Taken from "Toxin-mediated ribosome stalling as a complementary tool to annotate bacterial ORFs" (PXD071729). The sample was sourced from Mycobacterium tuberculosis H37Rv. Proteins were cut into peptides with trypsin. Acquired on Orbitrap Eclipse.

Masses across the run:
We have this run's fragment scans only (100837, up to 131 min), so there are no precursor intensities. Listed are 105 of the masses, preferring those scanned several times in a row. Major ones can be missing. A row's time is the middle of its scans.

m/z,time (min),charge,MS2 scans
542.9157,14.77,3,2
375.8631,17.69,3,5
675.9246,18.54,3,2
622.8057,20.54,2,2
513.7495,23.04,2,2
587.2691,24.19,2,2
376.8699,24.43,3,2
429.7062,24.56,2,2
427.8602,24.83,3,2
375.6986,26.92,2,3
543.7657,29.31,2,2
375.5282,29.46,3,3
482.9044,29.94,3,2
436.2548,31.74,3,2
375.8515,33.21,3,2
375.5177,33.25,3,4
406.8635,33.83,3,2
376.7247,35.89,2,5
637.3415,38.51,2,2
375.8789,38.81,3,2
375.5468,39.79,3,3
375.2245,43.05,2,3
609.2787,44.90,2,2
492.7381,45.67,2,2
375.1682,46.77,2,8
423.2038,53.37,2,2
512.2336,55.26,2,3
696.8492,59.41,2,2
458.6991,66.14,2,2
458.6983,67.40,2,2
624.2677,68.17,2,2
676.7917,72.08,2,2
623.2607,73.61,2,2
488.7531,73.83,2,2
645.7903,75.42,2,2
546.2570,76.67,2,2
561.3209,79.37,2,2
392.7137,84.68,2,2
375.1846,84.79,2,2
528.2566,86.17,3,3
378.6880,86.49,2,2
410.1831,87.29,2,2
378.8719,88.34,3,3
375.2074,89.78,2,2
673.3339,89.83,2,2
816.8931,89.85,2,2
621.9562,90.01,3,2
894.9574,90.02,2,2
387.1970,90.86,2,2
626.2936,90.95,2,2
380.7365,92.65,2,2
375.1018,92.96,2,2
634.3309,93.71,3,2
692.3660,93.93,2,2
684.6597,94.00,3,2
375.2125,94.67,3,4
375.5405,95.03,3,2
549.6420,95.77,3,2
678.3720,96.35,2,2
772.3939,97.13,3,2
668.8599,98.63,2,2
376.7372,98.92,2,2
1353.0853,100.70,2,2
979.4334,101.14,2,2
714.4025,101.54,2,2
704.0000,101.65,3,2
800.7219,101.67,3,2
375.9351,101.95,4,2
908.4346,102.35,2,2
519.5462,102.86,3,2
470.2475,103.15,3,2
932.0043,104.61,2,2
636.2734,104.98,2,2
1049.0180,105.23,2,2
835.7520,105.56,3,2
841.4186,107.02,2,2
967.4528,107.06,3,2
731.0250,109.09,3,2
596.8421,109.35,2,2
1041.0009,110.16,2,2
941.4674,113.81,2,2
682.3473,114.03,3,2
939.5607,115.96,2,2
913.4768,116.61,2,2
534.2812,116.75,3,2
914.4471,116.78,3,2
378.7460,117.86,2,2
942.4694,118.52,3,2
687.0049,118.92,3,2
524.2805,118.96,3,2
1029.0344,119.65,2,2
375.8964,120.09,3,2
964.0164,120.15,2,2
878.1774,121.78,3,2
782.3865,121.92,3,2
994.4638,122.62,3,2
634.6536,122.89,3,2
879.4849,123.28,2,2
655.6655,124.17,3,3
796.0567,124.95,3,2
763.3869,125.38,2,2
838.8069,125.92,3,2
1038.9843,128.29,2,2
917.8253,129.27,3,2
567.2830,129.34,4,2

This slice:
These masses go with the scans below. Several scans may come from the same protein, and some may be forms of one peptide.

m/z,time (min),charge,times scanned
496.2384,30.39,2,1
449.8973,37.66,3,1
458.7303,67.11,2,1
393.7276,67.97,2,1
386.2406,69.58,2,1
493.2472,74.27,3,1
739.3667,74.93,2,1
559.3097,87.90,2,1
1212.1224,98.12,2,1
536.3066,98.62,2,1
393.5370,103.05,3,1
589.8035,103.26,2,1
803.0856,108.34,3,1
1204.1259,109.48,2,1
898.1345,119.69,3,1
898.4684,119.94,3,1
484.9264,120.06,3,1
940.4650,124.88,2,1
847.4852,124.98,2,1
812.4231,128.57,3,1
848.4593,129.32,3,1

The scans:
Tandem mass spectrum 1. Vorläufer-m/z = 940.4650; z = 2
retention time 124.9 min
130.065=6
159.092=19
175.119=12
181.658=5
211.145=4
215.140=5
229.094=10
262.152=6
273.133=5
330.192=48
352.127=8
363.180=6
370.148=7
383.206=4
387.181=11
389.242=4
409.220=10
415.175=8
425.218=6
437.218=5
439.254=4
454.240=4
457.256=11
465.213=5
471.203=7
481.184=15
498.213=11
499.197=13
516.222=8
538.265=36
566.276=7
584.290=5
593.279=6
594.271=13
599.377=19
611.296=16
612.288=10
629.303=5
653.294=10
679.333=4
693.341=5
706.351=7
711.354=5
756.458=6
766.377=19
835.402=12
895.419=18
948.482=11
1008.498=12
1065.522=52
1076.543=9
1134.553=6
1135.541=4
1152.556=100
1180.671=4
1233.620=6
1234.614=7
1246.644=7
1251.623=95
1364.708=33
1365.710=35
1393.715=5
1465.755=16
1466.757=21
Suggested sequence: GGNWTIVSGLEIDEFSR (99%)
From: Malate dehydrogenase (mdh, P9WK13)
Marked peaks:
130.065=6 = ?
159.092=19 = imm. W
175.119=12 = y1
181.658=5 = ?
211.145=4 = ?
215.140=5 = TI internal
229.094=10 = b3
262.152=6 = y2
273.133=5 = ?
330.192=48 = ?
352.127=8 = ?
363.180=6 = ?
370.148=7 = ?
383.206=4 = ?
387.181=11 = a4
389.242=4 = ?
409.220=10 = y3
415.175=8 = b4
425.218=6 = ?
437.218=5 = ?
439.254=4 = ?
454.240=4 = ?
457.256=11 = ?
465.213=5 = ?
471.203=7 = ?
481.184=15 = ?
498.213=11 = b5-H2O
499.197=13 = b5-NH3
516.222=8 = b5
538.265=36 = y4
566.276=7 = ?
584.290=5 = ?
593.279=6 = ?
594.271=13 = ?
599.377=19 = ?
611.296=16 = b6-H2O
612.288=10 = ?
629.303=5 = b6
653.294=10 = y5
679.333=4 = ?
693.341=5 = ?
706.351=7 = ?
711.354=5 = b7-NH3
756.458=6 = ?
766.377=19 = y6
835.402=12 = ?
895.419=18 = y7
948.482=11 = ?
1008.498=12 = y8
1065.522=52 = y9
1076.543=9 = ?
1134.553=6 = y10-H2O
1135.541=4 = ?
1152.556=100 = y10
1180.671=4 = ?
1233.620=6 = y11-H2O
1234.614=7 = y11-H2O 13C
1246.644=7 = ?
1251.623=95 = y11
1364.708=33 = y12
1365.710=35 = y12 13C
1393.715=5 = ?
1465.755=16 = y13
1466.757=21 = y13 13C

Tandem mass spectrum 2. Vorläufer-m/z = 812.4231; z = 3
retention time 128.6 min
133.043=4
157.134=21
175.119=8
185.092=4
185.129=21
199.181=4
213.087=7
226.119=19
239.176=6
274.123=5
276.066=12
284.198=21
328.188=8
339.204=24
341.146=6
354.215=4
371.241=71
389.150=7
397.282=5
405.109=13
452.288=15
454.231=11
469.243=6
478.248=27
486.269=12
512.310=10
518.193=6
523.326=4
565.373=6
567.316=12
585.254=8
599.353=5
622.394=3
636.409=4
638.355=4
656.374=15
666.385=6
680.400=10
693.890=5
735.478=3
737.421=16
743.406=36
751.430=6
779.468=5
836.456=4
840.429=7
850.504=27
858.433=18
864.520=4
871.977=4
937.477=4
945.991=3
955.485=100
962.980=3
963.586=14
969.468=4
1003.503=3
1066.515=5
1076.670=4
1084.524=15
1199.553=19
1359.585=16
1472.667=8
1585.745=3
Suggested sequence: ALVLDPQIILC[+57.0215]DEPDSGLDPVR (99%)
From: Probable ribonucleotide transport ATP-binding protein mkl (mkl, P9WQL5)
Marked peaks:
133.043=4 = imm. C(cam)
157.134=21 = a2
175.119=8 = y1
185.092=4 = DP-CO internal
185.129=21 = b2
199.181=4 = ?
213.087=7 = DP internal
226.119=19 = PQ internal
239.176=6 = ?
274.123=5 = LC[+57.0215] internal
276.066=12 = C[+57.0215]D internal
284.198=21 = b3
328.188=8 = VLD internal
339.204=24 = PQI internal
341.146=6 = DPQ internal
354.215=4 = y3-NH3
371.241=71 = y3
389.150=7 = LC[+57.0215]D internal
397.282=5 = b4
405.109=13 = C[+57.0215]DE internal
452.288=15 = PQII internal
454.231=11 = LDPQ internal
469.243=6 = y4-NH3
478.248=27 = y9++
486.269=12 = y4
512.310=10 = b5
518.193=6 = LC[+57.0215]DE internal
523.326=4 = ?
565.373=6 = PQIIL internal
567.316=12 = ?
585.254=8 = PDSGLD internal
599.353=5 = y5
622.394=3 = ?
636.409=4 = ?
638.355=4 = ?
656.374=15 = y6
666.385=6 = ?
680.400=10 = ?
693.890=5 = ?
735.478=3 = ?
737.421=16 = b7
743.406=36 = y7
751.430=6 = ?
779.468=5 = ?
836.456=4 = ?
840.429=7 = y8-H2O
850.504=27 = b8
858.433=18 = y8
864.520=4 = ?
871.977=4 = ?
937.477=4 = y9-H2O
945.991=3 = ?
955.485=100 = y9
962.980=3 = ?
963.586=14 = b9
969.468=4 = ?
1003.503=3 = ?
1066.515=5 = y10-H2O
1076.670=4 = b10
1084.524=15 = y10
1199.553=19 = y11
1359.585=16 = y12
1472.667=8 = y13
1585.745=3 = y14

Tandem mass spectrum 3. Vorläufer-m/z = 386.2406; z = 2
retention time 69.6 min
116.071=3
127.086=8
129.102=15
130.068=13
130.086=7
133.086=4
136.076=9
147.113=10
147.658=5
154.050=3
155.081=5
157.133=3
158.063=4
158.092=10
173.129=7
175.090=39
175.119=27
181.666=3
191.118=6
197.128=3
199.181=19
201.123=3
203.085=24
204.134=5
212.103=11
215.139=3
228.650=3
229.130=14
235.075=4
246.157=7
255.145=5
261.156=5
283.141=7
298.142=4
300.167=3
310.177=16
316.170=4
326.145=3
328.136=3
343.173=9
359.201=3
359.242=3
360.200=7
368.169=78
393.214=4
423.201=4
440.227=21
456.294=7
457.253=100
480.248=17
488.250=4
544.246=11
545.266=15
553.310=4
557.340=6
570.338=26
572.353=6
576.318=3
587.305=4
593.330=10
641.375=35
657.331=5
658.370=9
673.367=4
Suggested sequence: ITTPIAR (90%)
From: Phosphatidylinositol phosphate synthase (pgsA1, P9WPG7)
Marked peaks:
116.071=3 = ?
127.086=8 = ?
129.102=15 = ?
130.068=13 = ?
130.086=7 = ?
133.086=4 = ?
136.076=9 = ?
147.113=10 = ?
147.658=5 = ?
154.050=3 = ?
155.081=5 = ?
157.133=3 = ?
158.063=4 = ?
158.092=10 = y1-NH3
173.129=7 = ?
175.090=39 = ?
175.119=27 = y1
181.666=3 = ?
191.118=6 = ?
197.128=3 = b2-H2O
199.181=19 = ?
201.123=3 = ?
203.085=24 = ?
204.134=5 = ?
212.103=11 = ?
215.139=3 = b2
228.650=3 = y4++
229.130=14 = y2-NH3
235.075=4 = ?
246.157=7 = y2
255.145=5 = ?
261.156=5 = ?
283.141=7 = ?
298.142=4 = ?
300.167=3 = ?
310.177=16 = ?
316.170=4 = ?
326.145=3 = ?
328.136=3 = ?
343.173=9 = ?
359.201=3 = ?
359.242=3 = y3
360.200=7 = ?
368.169=78 = ?
393.214=4 = ?
423.201=4 = ?
440.227=21 = ?
456.294=7 = y4
457.253=100 = ?
480.248=17 = ?
488.250=4 = ?
544.246=11 = ?
545.266=15 = ?
553.310=4 = ?
557.340=6 = y5
570.338=26 = ?
572.353=6 = ?
576.318=3 = ?
587.305=4 = ?
593.330=10 = ?
641.375=35 = ?
657.331=5 = ?
658.370=9 = ?
673.367=4 = ?
Likely interfering peptide: MALPNAR, charge 2, m/z 386.71; its peaks: b2 203.085, b3 316.170, y3 360.200, y4 457.253, y5 570.338, y6 641.375

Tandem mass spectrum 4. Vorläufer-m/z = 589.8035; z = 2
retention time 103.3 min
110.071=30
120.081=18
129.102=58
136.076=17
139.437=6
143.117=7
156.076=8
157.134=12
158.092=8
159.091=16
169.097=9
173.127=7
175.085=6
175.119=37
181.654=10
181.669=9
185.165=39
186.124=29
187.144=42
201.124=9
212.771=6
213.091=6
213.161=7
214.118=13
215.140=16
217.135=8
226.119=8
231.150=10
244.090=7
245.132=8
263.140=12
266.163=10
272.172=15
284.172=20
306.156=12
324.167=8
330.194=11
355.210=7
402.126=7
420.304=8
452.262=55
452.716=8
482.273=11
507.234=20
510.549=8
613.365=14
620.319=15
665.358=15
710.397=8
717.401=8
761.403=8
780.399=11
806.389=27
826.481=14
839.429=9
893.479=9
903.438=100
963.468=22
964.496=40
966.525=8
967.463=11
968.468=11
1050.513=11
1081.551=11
Suggested sequence: KFPGEISGGMR (99%)
From: Probable ribonucleotide transport ATP-binding protein mkl (mkl, P9WQL5)
Marked peaks:
110.071=30 = ?
120.081=18 = imm. F
129.102=58 = ?
136.076=17 = ?
139.437=6 = ?
143.117=7 = ?
156.076=8 = ?
157.134=12 = ?
158.092=8 = y1-NH3
159.091=16 = ?
169.097=9 = ?
173.127=7 = ?
175.085=6 = ?
175.119=37 = y1
181.654=10 = ?
181.669=9 = ?
185.165=39 = ?
186.124=29 = ?
187.144=42 = ?
201.124=9 = ?
212.771=6 = ?
213.091=6 = ?
213.161=7 = ?
214.118=13 = ?
215.140=16 = ?
217.135=8 = ?
226.119=8 = ?
231.150=10 = ?
244.090=7 = ?
245.132=8 = ?
263.140=12 = ?
266.163=10 = ?
272.172=15 = ?
284.172=20 = ?
306.156=12 = y2
324.167=8 = ?
330.194=11 = ?
355.210=7 = b3-H2O
402.126=7 = ?
420.304=8 = ?
452.262=55 = ?
452.716=8 = ?
482.273=11 = ?
507.234=20 = y5
510.549=8 = ?
613.365=14 = ?
620.319=15 = y6
665.358=15 = ?
710.397=8 = ?
717.401=8 = ?
761.403=8 = ?
780.399=11 = ?
806.389=27 = y8
826.481=14 = ?
839.429=9 = ?
893.479=9 = ?
903.438=100 = y9
963.468=22 = ?
964.496=40 = ?
966.525=8 = ?
967.463=11 = ?
968.468=11 = ?
1050.513=11 = y10
1081.551=11 = ?

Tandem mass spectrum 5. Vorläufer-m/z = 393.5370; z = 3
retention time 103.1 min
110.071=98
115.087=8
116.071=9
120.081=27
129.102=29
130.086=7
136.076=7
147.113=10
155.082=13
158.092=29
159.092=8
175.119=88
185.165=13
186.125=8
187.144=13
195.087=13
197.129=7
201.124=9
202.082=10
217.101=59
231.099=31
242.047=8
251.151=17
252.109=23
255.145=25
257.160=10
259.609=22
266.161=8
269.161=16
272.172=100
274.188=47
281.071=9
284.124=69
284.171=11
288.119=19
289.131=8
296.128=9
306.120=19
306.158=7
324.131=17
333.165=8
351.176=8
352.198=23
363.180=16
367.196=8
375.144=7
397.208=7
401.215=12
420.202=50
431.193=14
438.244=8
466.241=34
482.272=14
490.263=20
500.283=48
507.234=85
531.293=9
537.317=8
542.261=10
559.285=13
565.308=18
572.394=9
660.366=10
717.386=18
The same neutral mass as scan 4, in a different charge state and at about the same time. Shared peaks include scan 4's y1, y2 and y5.
Suggested sequence: KFPGEISGGMR (99%)
From: Probable ribonucleotide transport ATP-binding protein mkl (mkl, P9WQL5)
Marked peaks:
110.071=98 = ?
115.087=8 = ?
116.071=9 = ?
120.081=27 = imm. F
129.102=29 = ?
130.086=7 = ?
136.076=7 = ?
147.113=10 = ?
155.082=13 = ?
158.092=29 = y1-NH3
159.092=8 = ?
175.119=88 = y1
185.165=13 = ?
186.125=8 = ?
187.144=13 = ?
195.087=13 = ?
197.129=7 = ?
201.124=9 = ?
202.082=10 = SGG internal
217.101=59 = ?
231.099=31 = ?
242.047=8 = ?
251.151=17 = ?
252.109=23 = ?
255.145=25 = ?
257.160=10 = ?
259.609=22 = ?
266.161=8 = ?
269.161=16 = ?
272.172=100 = ?
274.188=47 = ?
281.071=9 = ?
284.124=69 = PGE internal
284.171=11 = ?
288.119=19 = ?
289.131=8 = y2-NH3
296.128=9 = ?
306.120=19 = ?
306.158=7 = y2
324.131=17 = ?
333.165=8 = ?
351.176=8 = ?
352.198=23 = ?
363.180=16 = y3
367.196=8 = ?
375.144=7 = ?
397.208=7 = PGEI internal
401.215=12 = ?
420.202=50 = y4
431.193=14 = FPGE internal
438.244=8 = ?
466.241=34 = ?
482.272=14 = ?
490.263=20 = ?
500.283=48 = ?
507.234=85 = y5
531.293=9 = a5
537.317=8 = ?
542.261=10 = b5-NH3
559.285=13 = b5
565.308=18 = ?
572.394=9 = ?
660.366=10 = ?
717.386=18 = ?
Likely interfering peptide: TIHNVLVEPR, charge 3, m/z 393.23; its peaks: y2 272.172, b3 352.198, y3 401.215, b4 466.241, y4 500.283, b5 565.308

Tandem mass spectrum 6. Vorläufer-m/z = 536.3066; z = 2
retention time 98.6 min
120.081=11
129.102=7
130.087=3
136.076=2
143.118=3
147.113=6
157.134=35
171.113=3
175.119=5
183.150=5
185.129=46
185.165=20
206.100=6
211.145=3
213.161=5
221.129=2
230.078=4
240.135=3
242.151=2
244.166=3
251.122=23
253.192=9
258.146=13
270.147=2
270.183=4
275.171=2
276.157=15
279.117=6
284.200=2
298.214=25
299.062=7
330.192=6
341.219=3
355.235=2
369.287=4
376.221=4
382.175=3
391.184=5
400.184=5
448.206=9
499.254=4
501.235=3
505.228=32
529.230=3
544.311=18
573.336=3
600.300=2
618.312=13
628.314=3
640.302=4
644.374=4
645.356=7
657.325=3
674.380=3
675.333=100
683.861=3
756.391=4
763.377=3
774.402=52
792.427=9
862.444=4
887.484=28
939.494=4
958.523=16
Suggested sequence: LALVGLGGDEK (99%)
From: Probable ribonucleotide transport ATP-binding protein mkl (mkl, P9WQL5)
Marked peaks:
120.081=11 = ?
129.102=7 = y1-H2O
130.087=3 = y1-NH3
136.076=2 = ?
143.118=3 = GL-CO internal
147.113=6 = y1
157.134=35 = a2
171.113=3 = GL internal
175.119=5 = ?
183.150=5 = ?
185.129=46 = b2
185.165=20 = LV-CO internal
206.100=6 = ?
211.145=3 = ?
213.161=5 = LV internal
221.129=2 = ?
230.078=4 = GGD internal
240.135=3 = ?
242.151=2 = ?
244.166=3 = ?
251.122=23 = ?
253.192=9 = ?
258.146=13 = y2-H2O
270.147=2 = ?
270.183=4 = LVG internal
275.171=2 = ?
276.157=15 = y2
279.117=6 = ?
284.200=2 = ALV internal
298.214=25 = b3
299.062=7 = ?
330.192=6 = ?
341.219=3 = ALVG internal
355.235=2 = ?
369.287=4 = ?
376.221=4 = ?
382.175=3 = ?
391.184=5 = y3
400.184=5 = ?
448.206=9 = y4
499.254=4 = ?
501.235=3 = ?
505.228=32 = y5
529.230=3 = ?
544.311=18 = ?
573.336=3 = ?
600.300=2 = y6-H2O
618.312=13 = y6
628.314=3 = ?
640.302=4 = ?
644.374=4 = ?
645.356=7 = ?
657.325=3 = y7-H2O
674.380=3 = ?
675.333=100 = y7
683.861=3 = ?
756.391=4 = y8-H2O
763.377=3 = ?
774.402=52 = y8
792.427=9 = ?
862.444=4 = ?
887.484=28 = y9
939.494=4 = ?
958.523=16 = y10
Likely interfering peptide: MFFTPATGAK, charge 2, m/z 535.77; its peaks: y3 275.171, b2 279.117, y4 376.221, y6 544.311, y7 645.356, y8 792.427, y9 939.494

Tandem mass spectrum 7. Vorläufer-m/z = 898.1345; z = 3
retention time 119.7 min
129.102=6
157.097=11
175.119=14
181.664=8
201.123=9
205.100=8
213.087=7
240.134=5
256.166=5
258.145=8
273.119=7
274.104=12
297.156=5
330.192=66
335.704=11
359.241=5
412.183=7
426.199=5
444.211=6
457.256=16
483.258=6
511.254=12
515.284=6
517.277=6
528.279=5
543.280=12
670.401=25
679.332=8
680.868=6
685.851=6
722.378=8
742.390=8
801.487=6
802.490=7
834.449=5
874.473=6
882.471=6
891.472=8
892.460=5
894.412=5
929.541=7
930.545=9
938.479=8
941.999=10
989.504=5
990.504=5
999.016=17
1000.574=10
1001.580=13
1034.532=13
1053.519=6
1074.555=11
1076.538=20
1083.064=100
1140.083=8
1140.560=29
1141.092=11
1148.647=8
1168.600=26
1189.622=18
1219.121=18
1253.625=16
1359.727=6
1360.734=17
Suggested sequence: VGVTGNPANTNALIAMTNAPDIPRER (99%)
From: Malate dehydrogenase (mdh, P9WK13)
Marked peaks:
129.102=6 = a2
157.097=11 = b2
175.119=14 = y1
181.664=8 = ?
201.123=9 = VT internal
205.100=8 = ?
213.087=7 = PD internal
240.134=5 = GVT-H2O internal
256.166=5 = b3
258.145=8 = GVT internal
273.119=7 = TGN internal
274.104=12 = ?
297.156=5 = ?
330.192=66 = ?
335.704=11 = y5++
359.241=5 = ?
412.183=7 = ?
426.199=5 = ?
444.211=6 = ?
457.256=16 = ?
483.258=6 = ?
511.254=12 = b6-NH3
515.284=6 = ?
517.277=6 = ?
528.279=5 = b6
543.280=12 = ?
670.401=25 = y5
679.332=8 = ?
680.868=6 = ?
685.851=6 = y12++
722.378=8 = ?
742.390=8 = y13++
801.487=6 = ?
802.490=7 = ?
834.449=5 = y15++
874.473=6 = ?
882.471=6 = y7
891.472=8 = y16++
892.460=5 = precursor-NH3+++
894.412=5 = ?
929.541=7 = ?
930.545=9 = ?
938.479=8 = ?
941.999=10 = y17++
989.504=5 = ?
990.504=5 = y18-NH3++
999.016=17 = y18++
1000.574=10 = ?
1001.580=13 = ?
1034.532=13 = y19++
1053.519=6 = ?
1074.555=11 = y20-NH3++
1076.538=20 = ?
1083.064=100 = y20++
1140.083=8 = y21++
1140.560=29 = ?
1141.092=11 = ?
1148.647=8 = ?
1168.600=26 = y10
1189.622=18 = ?
1219.121=18 = y23++
1253.625=16 = ?
1359.727=6 = ?
1360.734=17 = ?
Likely interfering peptide: TMDSPDFAQTIEVAIR, charge 2, m/z 897.44; its peaks: y3 359.241, y7 801.487, y8 929.541, y9 1000.574, y12 1359.727

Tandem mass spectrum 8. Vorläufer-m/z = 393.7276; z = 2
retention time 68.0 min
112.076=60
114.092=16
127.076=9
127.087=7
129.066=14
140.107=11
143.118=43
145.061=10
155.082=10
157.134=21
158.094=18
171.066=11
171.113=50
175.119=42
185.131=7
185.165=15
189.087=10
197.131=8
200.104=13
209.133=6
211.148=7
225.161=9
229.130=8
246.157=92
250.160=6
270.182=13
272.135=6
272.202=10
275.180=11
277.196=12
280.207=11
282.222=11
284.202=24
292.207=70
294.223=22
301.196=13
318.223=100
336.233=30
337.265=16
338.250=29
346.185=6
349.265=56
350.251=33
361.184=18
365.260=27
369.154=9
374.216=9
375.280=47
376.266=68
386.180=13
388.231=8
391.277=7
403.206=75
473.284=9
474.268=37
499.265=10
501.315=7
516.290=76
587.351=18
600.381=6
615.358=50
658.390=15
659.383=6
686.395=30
Suggested sequence: GAAIIDAR (99%)
From: Malate dehydrogenase (mdh, P9WK13)
Marked peaks:
112.076=60 = ?
114.092=16 = ?
127.076=9 = ?
127.087=7 = ?
129.066=14 = b2
140.107=11 = ?
143.118=43 = ?
145.061=10 = ?
155.082=10 = ?
157.134=21 = ?
158.094=18 = y1-NH3
171.066=11 = ?
171.113=50 = ?
175.119=42 = y1
185.131=7 = ?
185.165=15 = ?
189.087=10 = ?
197.131=8 = ?
200.104=13 = b3
209.133=6 = ?
211.148=7 = ?
225.161=9 = ?
229.130=8 = y2-NH3
246.157=92 = y2
250.160=6 = ?
270.182=13 = ?
272.135=6 = ?
272.202=10 = ?
275.180=11 = ?
277.196=12 = ?
280.207=11 = ?
282.222=11 = ?
284.202=24 = ?
292.207=70 = ?
294.223=22 = ?
301.196=13 = ?
318.223=100 = ?
336.233=30 = ?
337.265=16 = ?
338.250=29 = ?
346.185=6 = ?
349.265=56 = ?
350.251=33 = ?
361.184=18 = y3
365.260=27 = ?
369.154=9 = ?
374.216=9 = ?
375.280=47 = ?
376.266=68 = ?
386.180=13 = ?
388.231=8 = ?
391.277=7 = ?
403.206=75 = ?
473.284=9 = ?
474.268=37 = y4
499.265=10 = ?
501.315=7 = ?
516.290=76 = ?
587.351=18 = y5
600.381=6 = ?
615.358=50 = ?
658.390=15 = y6
659.383=6 = ?
686.395=30 = ?

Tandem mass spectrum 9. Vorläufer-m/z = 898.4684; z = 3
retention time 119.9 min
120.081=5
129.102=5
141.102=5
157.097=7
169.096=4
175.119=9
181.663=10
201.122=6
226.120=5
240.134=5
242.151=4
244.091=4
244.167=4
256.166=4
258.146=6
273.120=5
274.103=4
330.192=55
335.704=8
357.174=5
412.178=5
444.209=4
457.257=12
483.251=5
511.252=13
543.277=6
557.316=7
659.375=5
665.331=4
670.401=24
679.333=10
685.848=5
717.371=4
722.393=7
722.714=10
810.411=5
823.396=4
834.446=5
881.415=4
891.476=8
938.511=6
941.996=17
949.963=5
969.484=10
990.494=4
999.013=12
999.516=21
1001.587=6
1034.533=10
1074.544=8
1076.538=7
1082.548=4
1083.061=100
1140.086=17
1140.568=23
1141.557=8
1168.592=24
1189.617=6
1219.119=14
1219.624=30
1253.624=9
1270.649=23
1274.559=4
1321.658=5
Suggested sequence: VGVTGNPANTNALIAMTNAPDIPRER isolated at M+1 (99%)
From: Malate dehydrogenase (mdh, P9WK13)
Marked peaks:
120.081=5 = ?
129.102=5 = a2
141.102=5 = PA-CO internal
157.097=7 = b2
169.096=4 = PA internal
175.119=9 = y1
181.663=10 = ?
201.122=6 = VT internal
226.120=5 = ?
240.134=5 = GVT-H2O internal
242.151=4 = ?
244.091=4 = ?
244.167=4 = ?
256.166=4 = b3
258.146=6 = GVT internal
273.120=5 = TGN internal
274.103=4 = ?
330.192=55 = ?
335.704=8 = y5++
357.174=5 = ?
412.178=5 = ?
444.209=4 = ?
457.257=12 = ?
483.251=5 = ?
511.252=13 = b6-NH3
543.277=6 = ?
557.316=7 = y4
659.375=5 = ?
665.331=4 = ?
670.401=24 = y5
679.333=10 = b8-NH3
685.848=5 = y12++
717.371=4 = ?
722.393=7 = ?
722.714=10 = ?
810.411=5 = b9
823.396=4 = ?
834.446=5 = y15++
881.415=4 = ?
891.476=8 = y16++
938.511=6 = ?
941.996=17 = y17++
949.963=5 = ?
969.484=10 = ?
990.494=4 = y18-NH3++
999.013=12 = y18++
999.516=21 = y18++ 13C
1001.587=6 = ?
1034.533=10 = y19++
1074.544=8 = y20-NH3++
1076.538=7 = ?
1082.548=4 = ?
1083.061=100 = y20++
1140.086=17 = y21++
1140.568=23 = ?
1141.557=8 = ?
1168.592=24 = ?
1189.617=6 = ?
1219.119=14 = y23++
1219.624=30 = y23++ 13C
1253.624=9 = ?
1270.649=23 = ?
1274.559=4 = ?
1321.658=5 = ?

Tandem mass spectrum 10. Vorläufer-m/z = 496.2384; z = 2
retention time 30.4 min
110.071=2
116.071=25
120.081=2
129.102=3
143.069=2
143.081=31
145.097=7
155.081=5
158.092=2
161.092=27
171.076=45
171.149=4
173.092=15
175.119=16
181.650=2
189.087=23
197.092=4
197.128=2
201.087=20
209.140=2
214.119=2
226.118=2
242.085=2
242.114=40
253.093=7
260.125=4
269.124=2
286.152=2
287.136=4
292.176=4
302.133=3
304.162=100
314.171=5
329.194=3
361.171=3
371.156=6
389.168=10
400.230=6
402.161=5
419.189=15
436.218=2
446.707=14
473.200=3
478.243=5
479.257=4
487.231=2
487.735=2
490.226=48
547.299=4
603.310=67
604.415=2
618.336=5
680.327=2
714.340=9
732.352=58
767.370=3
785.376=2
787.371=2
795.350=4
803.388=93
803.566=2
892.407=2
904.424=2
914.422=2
Suggested sequence: STAELADER (99%)
From: Malate dehydrogenase (mdh, P9WK13)
Marked peaks:
110.071=2 = ?
116.071=25 = ?
120.081=2 = ?
129.102=3 = ?
143.069=2 = ?
143.081=31 = ?
145.097=7 = TA-CO internal
155.081=5 = TA-H2O internal
158.092=2 = y1-NH3
161.092=27 = a2
171.076=45 = b2-H2O
171.149=4 = ?
173.092=15 = TA internal
175.119=16 = y1
181.650=2 = ?
189.087=23 = b2
197.092=4 = ?
197.128=2 = ?
201.087=20 = AE internal
209.140=2 = ?
214.119=2 = ?
226.118=2 = ?
242.085=2 = ?
242.114=40 = b3-H2O
253.093=7 = ?
260.125=4 = b3
269.124=2 = ?
286.152=2 = y2-H2O
287.136=4 = y2-NH3
292.176=4 = ?
302.133=3 = TAE internal
304.162=100 = y2
314.171=5 = AEL internal
329.194=3 = ?
361.171=3 = a4
371.156=6 = b4-H2O
389.168=10 = b4
400.230=6 = ?
402.161=5 = y3-NH3
419.189=15 = y3
436.218=2 = ?
446.707=14 = ?
473.200=3 = y4-NH3
478.243=5 = ?
479.257=4 = ?
487.231=2 = precursor-H2O++
487.735=2 = precursor-H2O++ 13C
490.226=48 = y4
547.299=4 = ?
603.310=67 = y5
604.415=2 = ?
618.336=5 = ?
680.327=2 = ?
714.340=9 = y6-H2O
732.352=58 = y6
767.370=3 = ?
785.376=2 = y7-H2O
787.371=2 = ?
795.350=4 = ?
803.388=93 = y7
803.566=2 = ?
892.407=2 = ?
904.424=2 = ?
914.422=2 = ?
Likely interfering peptide: DHEENKDAFAGPR, charge 3, m/z 495.90; its peaks: b2 253.093, y3 329.194, y4 400.230, y5 547.299, y6 618.336

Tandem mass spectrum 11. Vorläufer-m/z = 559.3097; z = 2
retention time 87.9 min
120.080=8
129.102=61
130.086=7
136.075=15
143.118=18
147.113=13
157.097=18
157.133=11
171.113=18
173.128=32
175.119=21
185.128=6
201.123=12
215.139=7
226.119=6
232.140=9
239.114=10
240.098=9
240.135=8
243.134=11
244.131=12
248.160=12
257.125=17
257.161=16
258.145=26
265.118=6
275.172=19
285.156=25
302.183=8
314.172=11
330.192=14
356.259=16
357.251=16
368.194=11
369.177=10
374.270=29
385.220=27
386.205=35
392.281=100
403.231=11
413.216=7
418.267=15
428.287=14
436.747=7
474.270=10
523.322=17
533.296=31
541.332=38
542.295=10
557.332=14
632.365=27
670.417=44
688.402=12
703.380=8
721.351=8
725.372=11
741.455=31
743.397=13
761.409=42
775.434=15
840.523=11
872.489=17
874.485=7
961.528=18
Suggested sequence: GVSIEVN[+0.9840]GLTK (99%)
From: Probable ribonucleotide transport ATP-binding protein mkl (mkl, P9WQL5)
Marked peaks:
120.080=8 = ?
129.102=61 = a2
130.086=7 = y1-NH3
136.075=15 = ?
143.118=18 = ?
147.113=13 = y1
157.097=18 = b2
157.133=11 = ?
171.113=18 = ?
173.128=32 = ?
175.119=21 = ?
185.128=6 = ?
201.123=12 = ?
215.139=7 = ?
226.119=6 = b3-H2O
232.140=9 = ?
239.114=10 = ?
240.098=9 = ?
240.135=8 = ?
243.134=11 = ?
244.131=12 = b3
248.160=12 = y2
257.125=17 = ?
257.161=16 = ?
258.145=26 = y5-H2O++
265.118=6 = ?
275.172=19 = ?
285.156=25 = ?
302.183=8 = ?
314.172=11 = ?
330.192=14 = ?
356.259=16 = ?
357.251=16 = ?
368.194=11 = ?
369.177=10 = ?
374.270=29 = ?
385.220=27 = ?
386.205=35 = ?
392.281=100 = ?
403.231=11 = ?
413.216=7 = ?
418.267=15 = y4
428.287=14 = ?
436.747=7 = ?
474.270=10 = ?
523.322=17 = ?
533.296=31 = y5
541.332=38 = ?
542.295=10 = ?
557.332=14 = ?
632.365=27 = y6
670.417=44 = ?
688.402=12 = ?
703.380=8 = ?
721.351=8 = ?
725.372=11 = ?
741.455=31 = ?
743.397=13 = y7-H2O
761.409=42 = y7
775.434=15 = ?
840.523=11 = ?
872.489=17 = ?
874.485=7 = y8
961.528=18 = y9

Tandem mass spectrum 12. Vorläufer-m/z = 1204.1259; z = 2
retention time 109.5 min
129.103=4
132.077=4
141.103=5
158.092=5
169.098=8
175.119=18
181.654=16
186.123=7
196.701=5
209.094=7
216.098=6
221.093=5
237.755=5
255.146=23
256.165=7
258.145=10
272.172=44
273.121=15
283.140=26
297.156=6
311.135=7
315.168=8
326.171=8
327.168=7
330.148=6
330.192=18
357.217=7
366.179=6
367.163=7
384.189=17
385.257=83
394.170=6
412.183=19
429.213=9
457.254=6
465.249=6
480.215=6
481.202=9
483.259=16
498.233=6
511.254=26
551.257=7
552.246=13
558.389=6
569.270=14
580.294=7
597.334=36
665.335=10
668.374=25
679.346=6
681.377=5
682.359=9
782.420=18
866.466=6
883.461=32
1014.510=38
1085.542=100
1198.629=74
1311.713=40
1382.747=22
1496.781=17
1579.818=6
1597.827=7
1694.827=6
Relative to scan 7, the neutral mass is about 285.14 Da lighter. Shared peaks include that scan's b3 and y1. Shifted by that mass: that scan's y5 to 385.257 (y3 here), y7 to 597.334 (y5 here), y10 to 883.461 (y8 here).
Suggested sequence: VGVTGNPANTNALIAMTNAPDIPR (99%)
From: Malate dehydrogenase (mdh, P9WK13)
Marked peaks:
129.103=4 = a2
132.077=4 = ?
141.103=5 = PA-CO internal
158.092=5 = y1-NH3
169.098=8 = PA internal
175.119=18 = y1
181.654=16 = ?
186.123=7 = ?
196.701=5 = ?
209.094=7 = ?
216.098=6 = NT internal
221.093=5 = ?
237.755=5 = ?
255.146=23 = y2-NH3
256.165=7 = b3
258.145=10 = GVT internal
272.172=44 = y2
273.121=15 = TGN internal
283.140=26 = NPA internal
297.156=6 = ?
311.135=7 = ?
315.168=8 = GVTG internal
326.171=8 = PDI internal
327.168=7 = ?
330.148=6 = ?
330.192=18 = ?
357.217=7 = b4
366.179=6 = ?
367.163=7 = ?
384.189=17 = PANT internal
385.257=83 = y3
394.170=6 = ?
412.183=19 = ?
429.213=9 = ?
457.254=6 = ?
465.249=6 = ?
480.215=6 = ?
481.202=9 = ?
483.259=16 = y4-NH3
498.233=6 = PANTN internal
511.254=26 = b6-NH3
551.257=7 = ?
552.246=13 = ?
558.389=6 = ?
569.270=14 = PANTNA internal
580.294=7 = ?
597.334=36 = y5
665.335=10 = ?
668.374=25 = y6
679.346=6 = b8-NH3
681.377=5 = ?
682.359=9 = ?
782.420=18 = y7
866.466=6 = ?
883.461=32 = y8
1014.510=38 = y9
1085.542=100 = y10
1198.629=74 = y11
1311.713=40 = y12
1382.747=22 = y13
1496.781=17 = y14
1579.818=6 = y15-H2O
1597.827=7 = y15
1694.827=6 = ?

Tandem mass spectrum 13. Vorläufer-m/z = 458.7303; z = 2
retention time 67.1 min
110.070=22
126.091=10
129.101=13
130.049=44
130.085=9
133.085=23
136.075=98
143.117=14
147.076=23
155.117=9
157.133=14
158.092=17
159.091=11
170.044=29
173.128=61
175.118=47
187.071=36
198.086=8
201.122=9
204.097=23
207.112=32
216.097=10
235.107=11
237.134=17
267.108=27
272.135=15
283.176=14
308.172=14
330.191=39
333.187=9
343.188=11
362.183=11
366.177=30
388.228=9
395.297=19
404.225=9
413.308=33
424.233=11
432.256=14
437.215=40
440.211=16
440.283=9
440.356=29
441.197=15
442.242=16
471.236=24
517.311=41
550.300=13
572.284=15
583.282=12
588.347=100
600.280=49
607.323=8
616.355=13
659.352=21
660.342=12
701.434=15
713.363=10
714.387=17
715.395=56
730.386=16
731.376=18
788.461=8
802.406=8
Suggested sequence: YAVHEIGQ (99%)
From: Probable ribonucleotide transport ATP-binding protein mkl (mkl, P9WQL5)
Marked peaks:
110.070=22 = imm. H
126.091=10 = ?
129.101=13 = ?
130.049=44 = y1-NH3
130.085=9 = ?
133.085=23 = ?
136.075=98 = imm. Y
143.117=14 = ?
147.076=23 = y1
155.117=9 = ?
157.133=14 = ?
158.092=17 = ?
159.091=11 = ?
170.044=29 = ?
173.128=61 = ?
175.118=47 = ?
187.071=36 = y2-NH3
198.086=8 = ?
201.122=9 = ?
204.097=23 = y2
207.112=32 = a2
216.097=10 = ?
235.107=11 = b2
237.134=17 = ?
267.108=27 = ?
272.135=15 = ?
283.176=14 = ?
308.172=14 = AVH internal
330.191=39 = ?
333.187=9 = ?
343.188=11 = ?
362.183=11 = ?
366.177=30 = VHE internal
388.228=9 = ?
395.297=19 = ?
404.225=9 = ?
413.308=33 = ?
424.233=11 = ?
432.256=14 = ?
437.215=40 = AVHE internal
440.211=16 = ?
440.283=9 = ?
440.356=29 = ?
441.197=15 = ?
442.242=16 = ?
471.236=24 = b4
517.311=41 = ?
550.300=13 = ?
572.284=15 = a5
583.282=12 = y5
588.347=100 = ?
600.280=49 = b5
607.323=8 = ?
616.355=13 = ?
659.352=21 = ?
660.342=12 = ?
701.434=15 = ?
713.363=10 = b6
714.387=17 = ?
715.395=56 = ?
730.386=16 = ?
731.376=18 = ?
788.461=8 = ?
802.406=8 = ?

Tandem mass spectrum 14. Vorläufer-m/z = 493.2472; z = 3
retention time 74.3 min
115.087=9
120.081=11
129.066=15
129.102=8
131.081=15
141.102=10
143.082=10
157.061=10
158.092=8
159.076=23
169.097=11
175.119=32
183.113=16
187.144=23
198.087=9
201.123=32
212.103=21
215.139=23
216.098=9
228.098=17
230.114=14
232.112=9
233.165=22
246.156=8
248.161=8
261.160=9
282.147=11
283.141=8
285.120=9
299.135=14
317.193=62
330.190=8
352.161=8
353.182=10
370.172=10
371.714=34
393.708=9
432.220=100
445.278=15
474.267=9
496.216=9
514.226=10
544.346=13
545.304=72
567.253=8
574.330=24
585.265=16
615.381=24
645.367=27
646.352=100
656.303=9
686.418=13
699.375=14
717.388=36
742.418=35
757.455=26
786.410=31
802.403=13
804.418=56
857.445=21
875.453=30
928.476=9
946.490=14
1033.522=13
Suggested sequence: GASSAASAASATIDAAR (99%)
From: Malate dehydrogenase (mdh, P9WK13)
Marked peaks:
115.087=9 = AA-CO internal
120.081=11 = ?
129.066=15 = b2
129.102=8 = ?
131.081=15 = AS-CO internal
141.102=10 = ?
143.082=10 = AA internal
157.061=10 = ?
158.092=8 = y1-NH3
159.076=23 = AS internal
169.097=11 = ?
175.119=32 = y1
183.113=16 = ?
187.144=23 = TI-CO internal
198.087=9 = b3-H2O
201.123=32 = ?
212.103=21 = SAA-H2O internal
215.139=23 = TI internal
216.098=9 = b3
228.098=17 = ?
230.114=14 = SAA internal
232.112=9 = ?
233.165=22 = ?
246.156=8 = y2
248.161=8 = ?
261.160=9 = ?
282.147=11 = ?
283.141=8 = ?
285.120=9 = b4-H2O
299.135=14 = ?
317.193=62 = y3
330.190=8 = ?
352.161=8 = ?
353.182=10 = ?
370.172=10 = ?
371.714=34 = ?
393.708=9 = y8-H2O++
432.220=100 = y4
445.278=15 = ?
474.267=9 = ?
496.216=9 = ?
514.226=10 = b7-H2O
544.346=13 = ?
545.304=72 = y5
567.253=8 = ?
574.330=24 = ?
585.265=16 = b8-H2O
615.381=24 = ?
645.367=27 = ?
646.352=100 = y6
656.303=9 = b9-H2O
686.418=13 = ?
699.375=14 = y7-H2O
717.388=36 = y7
742.418=35 = ?
757.455=26 = ?
786.410=31 = y8-H2O
802.403=13 = ?
804.418=56 = y8
857.445=21 = y9-H2O
875.453=30 = y9
928.476=9 = y10-H2O
946.490=14 = y10
1033.522=13 = y11
Likely interfering peptide: EVAAAVANIK, charge 2, m/z 493.29; its peaks: y4 445.278, y5 544.346, y6 615.381, y7 686.418, y8 757.455

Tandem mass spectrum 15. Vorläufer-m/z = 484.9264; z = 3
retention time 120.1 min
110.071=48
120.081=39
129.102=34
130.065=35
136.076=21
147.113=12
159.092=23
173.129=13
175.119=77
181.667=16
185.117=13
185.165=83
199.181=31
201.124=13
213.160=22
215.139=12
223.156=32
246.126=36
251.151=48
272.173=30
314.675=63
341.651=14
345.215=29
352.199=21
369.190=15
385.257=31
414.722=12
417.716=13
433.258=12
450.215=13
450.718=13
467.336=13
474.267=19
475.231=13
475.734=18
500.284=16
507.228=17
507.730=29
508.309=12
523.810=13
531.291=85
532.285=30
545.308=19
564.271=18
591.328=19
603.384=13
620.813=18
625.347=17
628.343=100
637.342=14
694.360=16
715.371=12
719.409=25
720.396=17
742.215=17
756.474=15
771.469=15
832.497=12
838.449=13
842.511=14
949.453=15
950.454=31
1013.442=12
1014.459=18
Suggested sequence: LHTVWTSPGAIDR (99%)
From: Phosphatidylinositol phosphate synthase (pgsA1, P9WPG7)
Marked peaks:
110.071=48 = imm. H
120.081=39 = ?
129.102=34 = ?
130.065=35 = ?
136.076=21 = ?
147.113=12 = ?
159.092=23 = imm. W
173.129=13 = ?
175.119=77 = y1
181.667=16 = ?
185.117=13 = ?
185.165=83 = ?
199.181=31 = ?
201.124=13 = ?
213.160=22 = ?
215.139=12 = ?
223.156=32 = a2
246.126=36 = ?
251.151=48 = b2
272.173=30 = ?
314.675=63 = y6++
341.651=14 = ?
345.215=29 = ?
352.199=21 = b3
369.190=15 = ?
385.257=31 = ?
414.722=12 = ?
417.716=13 = ?
433.258=12 = b4-H2O
450.215=13 = ?
450.718=13 = ?
467.336=13 = ?
474.267=19 = y4
475.231=13 = ?
475.734=18 = ?
500.284=16 = ?
507.228=17 = ?
507.730=29 = ?
508.309=12 = ?
523.810=13 = ?
531.291=85 = y5
532.285=30 = ?
545.308=19 = ?
564.271=18 = ?
591.328=19 = ?
603.384=13 = ?
620.813=18 = ?
625.347=17 = ?
628.343=100 = y6
637.342=14 = b5
694.360=16 = ?
715.371=12 = y7
719.409=25 = ?
720.396=17 = ?
742.215=17 = ?
756.474=15 = ?
771.469=15 = ?
832.497=12 = ?
838.449=13 = ?
842.511=14 = ?
949.453=15 = ?
950.454=31 = ?
1013.442=12 = ?
1014.459=18 = ?
Likely interfering peptide: HIINFPTK, charge 2, m/z 485.28; its peaks: y1 147.113, y3 345.215, b5 625.347, y6 719.409, y7 832.497

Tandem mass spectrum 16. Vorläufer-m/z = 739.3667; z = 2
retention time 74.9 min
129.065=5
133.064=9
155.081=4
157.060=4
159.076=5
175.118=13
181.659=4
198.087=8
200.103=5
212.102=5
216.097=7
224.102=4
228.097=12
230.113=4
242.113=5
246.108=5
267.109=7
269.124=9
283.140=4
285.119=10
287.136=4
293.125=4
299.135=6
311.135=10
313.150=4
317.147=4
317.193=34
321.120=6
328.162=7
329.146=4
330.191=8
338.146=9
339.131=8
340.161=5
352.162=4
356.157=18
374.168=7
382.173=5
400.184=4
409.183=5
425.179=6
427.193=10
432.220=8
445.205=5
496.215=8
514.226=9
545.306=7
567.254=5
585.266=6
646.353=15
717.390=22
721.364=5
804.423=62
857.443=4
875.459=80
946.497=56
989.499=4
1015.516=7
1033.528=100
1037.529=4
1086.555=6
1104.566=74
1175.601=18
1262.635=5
Same neutral mass as scan 14, at another charge. The peaks in common include scan 14's y4, y5, y6, y7, y8, y9, y10 and y11.
Suggested sequence: GASSAASAASATIDAAR (99%)
From: Malate dehydrogenase (mdh, P9WK13)
Marked peaks:
129.065=5 = b2
133.064=9 = ?
155.081=4 = ?
157.060=4 = ?
159.076=5 = AS internal
175.118=13 = y1
181.659=4 = ?
198.087=8 = b3-H2O
200.103=5 = ?
212.102=5 = SAA-H2O internal
216.097=7 = b3
224.102=4 = ?
228.097=12 = ASS-H2O internal
230.113=4 = SAA internal
242.113=5 = ?
246.108=5 = ASS internal
267.109=7 = ?
269.124=9 = ?
283.140=4 = ?
285.119=10 = b4-H2O
287.136=4 = ?
293.125=4 = ?
299.135=6 = ?
311.135=10 = ?
313.150=4 = ?
317.147=4 = ASSA internal
317.193=34 = y3
321.120=6 = ?
328.162=7 = ?
329.146=4 = ?
330.191=8 = ?
338.146=9 = ?
339.131=8 = ?
340.161=5 = ?
352.162=4 = ?
356.157=18 = b5-H2O
374.168=7 = b5
382.173=5 = ?
400.184=4 = ?
409.183=5 = ?
425.179=6 = ?
427.193=10 = b6-H2O
432.220=8 = y4
445.205=5 = b6
496.215=8 = ?
514.226=9 = b7-H2O
545.306=7 = y5
567.254=5 = ?
585.266=6 = b8-H2O
646.353=15 = y6
717.390=22 = y7
721.364=5 = ?
804.423=62 = y8
857.443=4 = y9-H2O
875.459=80 = y9
946.497=56 = y10
989.499=4 = ?
1015.516=7 = y11-H2O
1033.528=100 = y11
1037.529=4 = ?
1086.555=6 = y12-H2O
1104.566=74 = y12
1175.601=18 = y13
1262.635=5 = y14

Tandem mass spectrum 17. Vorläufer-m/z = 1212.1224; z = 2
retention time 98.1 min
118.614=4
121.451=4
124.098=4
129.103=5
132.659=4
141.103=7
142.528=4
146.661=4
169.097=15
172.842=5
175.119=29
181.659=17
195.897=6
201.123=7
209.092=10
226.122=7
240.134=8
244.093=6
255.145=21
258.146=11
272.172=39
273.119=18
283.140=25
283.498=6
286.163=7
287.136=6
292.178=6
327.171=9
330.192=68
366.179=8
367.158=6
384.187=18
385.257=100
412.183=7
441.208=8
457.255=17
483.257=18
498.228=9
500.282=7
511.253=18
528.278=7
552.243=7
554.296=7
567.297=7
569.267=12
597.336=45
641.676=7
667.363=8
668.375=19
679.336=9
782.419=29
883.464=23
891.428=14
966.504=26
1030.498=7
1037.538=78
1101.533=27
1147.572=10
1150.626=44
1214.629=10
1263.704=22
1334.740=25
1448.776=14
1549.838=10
Relative to scan 12, the neutral mass is about 15.99 Da heavier. Shared peaks include that scan's y1, y2, y3, y5, y6, y7 and y8. Shifted by that mass: that scan's y9 to 1030.498, y10 to 1101.533, y11 to 1214.629.
Suggested sequence: VGVTGNPANTNALIAM[+15.9949]TNAPDIPR (95%)
From: Malate dehydrogenase (mdh, P9WK13)
Marked peaks:
118.614=4 = ?
121.451=4 = ?
124.098=4 = ?
129.103=5 = a2
132.659=4 = ?
141.103=7 = PA-CO internal
142.528=4 = ?
146.661=4 = ?
169.097=15 = PA internal
172.842=5 = ?
175.119=29 = y1
181.659=17 = ?
195.897=6 = ?
201.123=7 = VT internal
209.092=10 = ?
226.122=7 = ?
240.134=8 = GVT-H2O internal
244.093=6 = ?
255.145=21 = y2-NH3
258.146=11 = GVT internal
272.172=39 = y2
273.119=18 = TGN internal
283.140=25 = NPA internal
283.498=6 = ?
286.163=7 = ?
287.136=6 = ANT internal
292.178=6 = ?
327.171=9 = ?
330.192=68 = ?
366.179=8 = ?
367.158=6 = ?
384.187=18 = PANT internal
385.257=100 = y3
412.183=7 = ?
441.208=8 = ?
457.255=17 = ?
483.257=18 = y4-NH3
498.228=9 = PANTN internal
500.282=7 = y4
511.253=18 = b6-NH3
528.278=7 = b6
552.243=7 = ?
554.296=7 = ?
567.297=7 = ?
569.267=12 = PANTNA internal
597.336=45 = y5
641.676=7 = ?
667.363=8 = ?
668.375=19 = y6
679.336=9 = b8-NH3
782.419=29 = y7
883.464=23 = y8
891.428=14 = ?
966.504=26 = y9-CH4SO
1030.498=7 = y9
1037.538=78 = y10-CH4SO
1101.533=27 = y10
1147.572=10 = ?
1150.626=44 = y11-CH4SO
1214.629=10 = y11
1263.704=22 = y12-CH4SO
1334.740=25 = y13-CH4SO
1448.776=14 = ?
1549.838=10 = y15-CH4SO

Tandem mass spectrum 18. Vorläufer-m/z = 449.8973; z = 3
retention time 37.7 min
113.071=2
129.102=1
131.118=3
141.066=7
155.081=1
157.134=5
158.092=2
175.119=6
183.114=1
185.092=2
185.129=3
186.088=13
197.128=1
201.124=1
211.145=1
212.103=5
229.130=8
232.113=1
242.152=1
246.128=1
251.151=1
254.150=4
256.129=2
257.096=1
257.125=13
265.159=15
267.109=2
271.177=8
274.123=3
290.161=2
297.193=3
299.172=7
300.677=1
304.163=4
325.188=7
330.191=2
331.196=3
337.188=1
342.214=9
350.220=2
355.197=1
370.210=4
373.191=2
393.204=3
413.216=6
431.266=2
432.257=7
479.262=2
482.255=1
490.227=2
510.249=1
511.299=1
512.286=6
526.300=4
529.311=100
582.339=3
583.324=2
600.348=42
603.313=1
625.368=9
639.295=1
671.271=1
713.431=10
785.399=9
Against scan 10, this peptide measures about 356.21 Da heavier. The peaks in common include that scan's y1, y2, y4 and y5.
Suggested sequence: IDKSTAELADER (90%)
From: Malate dehydrogenase (mdh, P9WK13)
Marked peaks:
113.071=2 = ?
129.102=1 = ?
131.118=3 = ?
141.066=7 = ?
155.081=1 = ?
157.134=5 = ?
158.092=2 = y1-NH3
175.119=6 = y1
183.114=1 = ?
185.092=2 = ?
185.129=3 = ?
186.088=13 = ?
197.128=1 = ?
201.124=1 = a2
211.145=1 = ?
212.103=5 = ?
229.130=8 = ?
232.113=1 = ?
242.152=1 = ?
246.128=1 = ?
251.151=1 = ?
254.150=4 = ?
256.129=2 = ?
257.096=1 = ?
257.125=13 = ?
265.159=15 = ?
267.109=2 = ?
271.177=8 = ?
274.123=3 = ?
290.161=2 = ?
297.193=3 = ?
299.172=7 = ?
300.677=1 = ?
304.163=4 = y2
325.188=7 = ?
330.191=2 = ?
331.196=3 = ?
337.188=1 = ?
342.214=9 = ?
350.220=2 = ?
355.197=1 = ?
370.210=4 = ?
373.191=2 = b7++
393.204=3 = ?
413.216=6 = ?
431.266=2 = ?
432.257=7 = ?
479.262=2 = ?
482.255=1 = ?
490.227=2 = y4
510.249=1 = ?
511.299=1 = ?
512.286=6 = ?
526.300=4 = ?
529.311=100 = ?
582.339=3 = ?
583.324=2 = ?
600.348=42 = ?
603.313=1 = y5
625.368=9 = ?
639.295=1 = ?
671.271=1 = ?
713.431=10 = ?
785.399=9 = ?
Likely interfering peptide: GGALAPGTVR, charge 2, m/z 449.76; its peaks: b3 186.088, b4 299.172, b5 370.210, y4 432.257, y5 529.311, y6 600.348, y7 713.431

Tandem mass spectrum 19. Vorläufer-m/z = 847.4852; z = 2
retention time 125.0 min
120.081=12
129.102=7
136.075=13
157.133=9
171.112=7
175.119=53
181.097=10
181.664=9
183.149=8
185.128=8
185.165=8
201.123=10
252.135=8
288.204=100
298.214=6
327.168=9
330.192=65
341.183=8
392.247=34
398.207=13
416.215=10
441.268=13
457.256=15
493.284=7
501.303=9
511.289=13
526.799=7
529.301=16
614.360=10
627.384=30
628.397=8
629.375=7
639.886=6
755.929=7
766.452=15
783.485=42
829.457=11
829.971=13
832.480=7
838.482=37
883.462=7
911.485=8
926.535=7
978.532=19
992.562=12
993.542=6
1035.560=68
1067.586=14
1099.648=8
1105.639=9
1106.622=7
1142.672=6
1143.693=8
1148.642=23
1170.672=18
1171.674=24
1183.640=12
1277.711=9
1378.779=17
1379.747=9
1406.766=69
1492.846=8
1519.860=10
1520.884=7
Suggested sequence: LASGSLLGPDRPIELR (99%)
From: Malate dehydrogenase (mdh, P9WK13)
Marked peaks:
120.081=12 = ?
129.102=7 = ?
136.075=13 = ?
157.133=9 = a2
171.112=7 = LG internal
175.119=53 = y1
181.097=10 = ?
181.664=9 = ?
183.149=8 = ?
185.128=8 = b2
185.165=8 = ?
201.123=10 = SL internal
252.135=8 = ?
288.204=100 = y2
298.214=6 = ?
327.168=9 = ?
330.192=65 = ?
341.183=8 = ?
392.247=34 = ?
398.207=13 = b5-H2O
416.215=10 = b5
441.268=13 = ?
457.256=15 = ?
493.284=7 = ?
501.303=9 = a6
511.289=13 = b6-H2O
526.799=7 = y9++
529.301=16 = b6
614.360=10 = ?
627.384=30 = y5
628.397=8 = ?
629.375=7 = ?
639.886=6 = y11++
755.929=7 = ?
766.452=15 = y6-NH3
783.485=42 = y6
829.457=11 = ?
829.971=13 = ?
832.480=7 = ?
838.482=37 = precursor-H2O++
883.462=7 = ?
911.485=8 = b10
926.535=7 = ?
978.532=19 = y8-NH3
992.562=12 = ?
993.542=6 = ?
1035.560=68 = y9-NH3
1067.586=14 = b11
1099.648=8 = ?
1105.639=9 = ?
1106.622=7 = ?
1142.672=6 = ?
1143.693=8 = ?
1148.642=23 = y10-NH3
1170.672=18 = ?
1171.674=24 = ?
1183.640=12 = ?
1277.711=9 = b13
1378.779=17 = a14
1379.747=9 = ?
1406.766=69 = b14
1492.846=8 = ?
1519.860=10 = b15
1520.884=7 = ?

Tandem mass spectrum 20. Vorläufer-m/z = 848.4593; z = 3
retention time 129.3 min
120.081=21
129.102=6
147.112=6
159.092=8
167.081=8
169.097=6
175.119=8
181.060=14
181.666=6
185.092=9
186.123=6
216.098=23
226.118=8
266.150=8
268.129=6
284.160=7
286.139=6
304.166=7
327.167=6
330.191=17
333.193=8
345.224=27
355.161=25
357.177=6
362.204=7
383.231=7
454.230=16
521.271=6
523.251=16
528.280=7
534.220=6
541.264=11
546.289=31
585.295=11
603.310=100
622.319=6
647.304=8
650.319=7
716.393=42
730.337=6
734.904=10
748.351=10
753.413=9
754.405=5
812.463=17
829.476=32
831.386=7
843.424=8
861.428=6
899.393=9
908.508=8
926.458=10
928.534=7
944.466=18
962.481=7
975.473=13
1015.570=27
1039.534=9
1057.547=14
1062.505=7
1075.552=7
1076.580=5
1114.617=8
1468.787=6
Suggested sequence: IW[+3.9949]EDVTLTIPAGEVSVLLGPSGTGK (85%)
From: Probable ribonucleotide transport ATP-binding protein mkl (mkl, P9WQL5)
Marked peaks:
120.081=21 = ?
129.102=6 = y1-H2O
147.112=6 = y1
159.092=8 = imm. W
167.081=8 = PS-H2O internal
169.097=6 = PA internal
175.119=8 = ?
181.060=14 = ?
181.666=6 = ?
185.092=9 = PS internal
186.123=6 = y2-H2O
216.098=23 = GTG internal
226.118=8 = PAG internal
266.150=8 = ?
268.129=6 = GEV-H2O internal
284.160=7 = ?
286.139=6 = GEV internal
304.166=7 = b2
327.167=6 = ?
330.191=17 = ?
333.193=8 = ?
345.224=27 = ?
355.161=25 = PAGE internal
357.177=6 = AGEV internal
362.204=7 = y4
383.231=7 = TIPA internal
454.230=16 = PAGEV internal
521.271=6 = ?
523.251=16 = ?
528.280=7 = y6-H2O
534.220=6 = W[+3.9949]EDV internal
541.264=11 = PAGEVS internal
546.289=31 = y6
585.295=11 = y7-H2O
603.310=100 = y7
622.319=6 = ?
647.304=8 = b5
650.319=7 = ?
716.393=42 = y8
730.337=6 = b6-H2O
734.904=10 = y16++
748.351=10 = b6
753.413=9 = ?
754.405=5 = ?
812.463=17 = ?
829.476=32 = y9
831.386=7 = ?
843.424=8 = b7-H2O
861.428=6 = b7
899.393=9 = ?
908.508=8 = ?
926.458=10 = ?
928.534=7 = ?
944.466=18 = b8-H2O
962.481=7 = b8
975.473=13 = ?
1015.570=27 = y11
1039.534=9 = ?
1057.547=14 = b9-H2O
1062.505=7 = ?
1075.552=7 = ?
1076.580=5 = ?
1114.617=8 = ?
1468.787=6 = y16

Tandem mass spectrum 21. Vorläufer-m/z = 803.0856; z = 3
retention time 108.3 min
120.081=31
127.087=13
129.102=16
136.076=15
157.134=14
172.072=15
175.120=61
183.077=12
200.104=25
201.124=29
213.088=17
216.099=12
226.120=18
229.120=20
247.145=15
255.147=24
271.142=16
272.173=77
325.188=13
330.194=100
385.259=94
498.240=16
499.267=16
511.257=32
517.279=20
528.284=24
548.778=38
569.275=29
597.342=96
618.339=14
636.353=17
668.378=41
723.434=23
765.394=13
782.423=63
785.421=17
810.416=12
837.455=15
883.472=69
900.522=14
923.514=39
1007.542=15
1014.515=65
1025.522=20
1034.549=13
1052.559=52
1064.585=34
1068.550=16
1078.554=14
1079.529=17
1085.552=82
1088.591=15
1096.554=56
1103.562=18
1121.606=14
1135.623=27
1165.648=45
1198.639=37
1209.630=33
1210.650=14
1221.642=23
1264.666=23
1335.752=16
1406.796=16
The same neutral mass as scan 12, in a different charge state. The peaks in common include scan 12's y3, y5, y6, y7, y8, y9, y10 and y11.
Suggested sequence: VGVTGNPANTNALIAMTNAPDIPR (99%)
From: Malate dehydrogenase (mdh, P9WK13)
Marked peaks:
120.081=31 = ?
127.087=13 = ?
129.102=16 = a2
136.076=15 = ?
157.134=14 = ?
172.072=15 = GN internal
175.120=61 = y1
183.077=12 = ?
200.104=25 = ?
201.124=29 = VT internal
213.088=17 = PD internal
216.099=12 = NT internal
226.120=18 = ?
229.120=20 = DI internal
247.145=15 = ?
255.147=24 = y2-NH3
271.142=16 = ?
272.173=77 = y2
325.188=13 = ?
330.194=100 = ?
385.259=94 = y3
498.240=16 = ?
499.267=16 = ?
511.257=32 = b6-NH3
517.279=20 = ?
528.284=24 = b6
548.778=38 = ?
569.275=29 = PANTNA internal
597.342=96 = y5
618.339=14 = ?
636.353=17 = ?
668.378=41 = y6
723.434=23 = ?
765.394=13 = y7-NH3
782.423=63 = y7
785.421=17 = ?
810.416=12 = b9
837.455=15 = ?
883.472=69 = y8
900.522=14 = ?
923.514=39 = ?
1007.542=15 = ?
1014.515=65 = y9
1025.522=20 = b11
1034.549=13 = ?
1052.559=52 = ?
1064.585=34 = ?
1068.550=16 = a12
1078.554=14 = ?
1079.529=17 = b12-NH3
1085.552=82 = y10
1088.591=15 = ?
1096.554=56 = b12
1103.562=18 = ?
1121.606=14 = ?
1135.623=27 = ?
1165.648=45 = ?
1198.639=37 = y11
1209.630=33 = b13
1210.650=14 = ?
1221.642=23 = ?
1264.666=23 = ?
1335.752=16 = ?
1406.796=16 = ?

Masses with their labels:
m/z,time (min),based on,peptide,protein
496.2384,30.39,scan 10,STAELADER,mdh
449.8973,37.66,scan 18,IDKSTAELADER,mdh
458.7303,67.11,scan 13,YAVHEIGQ,mkl
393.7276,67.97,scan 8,GAAIIDAR,mdh
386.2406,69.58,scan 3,ITTPIAR,pgsA1
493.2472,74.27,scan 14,GASSAASAASATIDAAR,mdh
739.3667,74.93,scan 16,GASSAASAASATIDAAR,mdh
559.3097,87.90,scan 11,GVSIEVN[+0.9840]GLTK,mkl
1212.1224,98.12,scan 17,VGVTGNPANTNALIAM[+15.9949]TNAPDIPR,mdh
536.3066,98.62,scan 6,LALVGLGGDEK,mkl
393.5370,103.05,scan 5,KFPGEISGGMR,mkl
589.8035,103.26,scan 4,KFPGEISGGMR,mkl
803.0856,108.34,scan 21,VGVTGNPANTNALIAMTNAPDIPR,mdh
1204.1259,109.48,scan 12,VGVTGNPANTNALIAMTNAPDIPR,mdh
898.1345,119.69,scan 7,VGVTGNPANTNALIAMTNAPDIPRER,mdh
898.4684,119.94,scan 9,VGVTGNPANTNALIAMTNAPDIPRER isolated at M+1,mdh
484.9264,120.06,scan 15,LHTVWTSPGAIDR,pgsA1
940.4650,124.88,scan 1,GGNWTIVSGLEIDEFSR,mdh
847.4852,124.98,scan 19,LASGSLLGPDRPIELR,mdh
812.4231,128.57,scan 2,ALVLDPQIILC[+57.0215]DEPDSGLDPVR,mkl
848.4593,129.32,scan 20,IW[+3.9949]EDVTLTIPAGEVSVLLGPSGTGK,mkl

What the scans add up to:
- Scans 1, 7, 8, 9, 10, 12, 14, 16, 17, 18, 19 and 21: 8 peptides of Malate dehydrogenase (mdh, P9WK13). These scans cover residues 25-40, 127-152, 228-252, 290-306 and 309-320 of its 329 residues.
- Scans 2, 4, 5, 6, 11, 13 and 20: 6 peptides of Probable ribonucleotide transport ATP-binding protein mkl (mkl, P9WQL5). These scans cover residues 25-35, 42-66, 148-169, 177-198 and 352-359 of its 359 residues.
- Scans 3 and 15: 2 peptides of Phosphatidylinositol phosphate synthase (pgsA1, P9WPG7). These scans cover residues 15-21 and 196-208 of its 217 residues.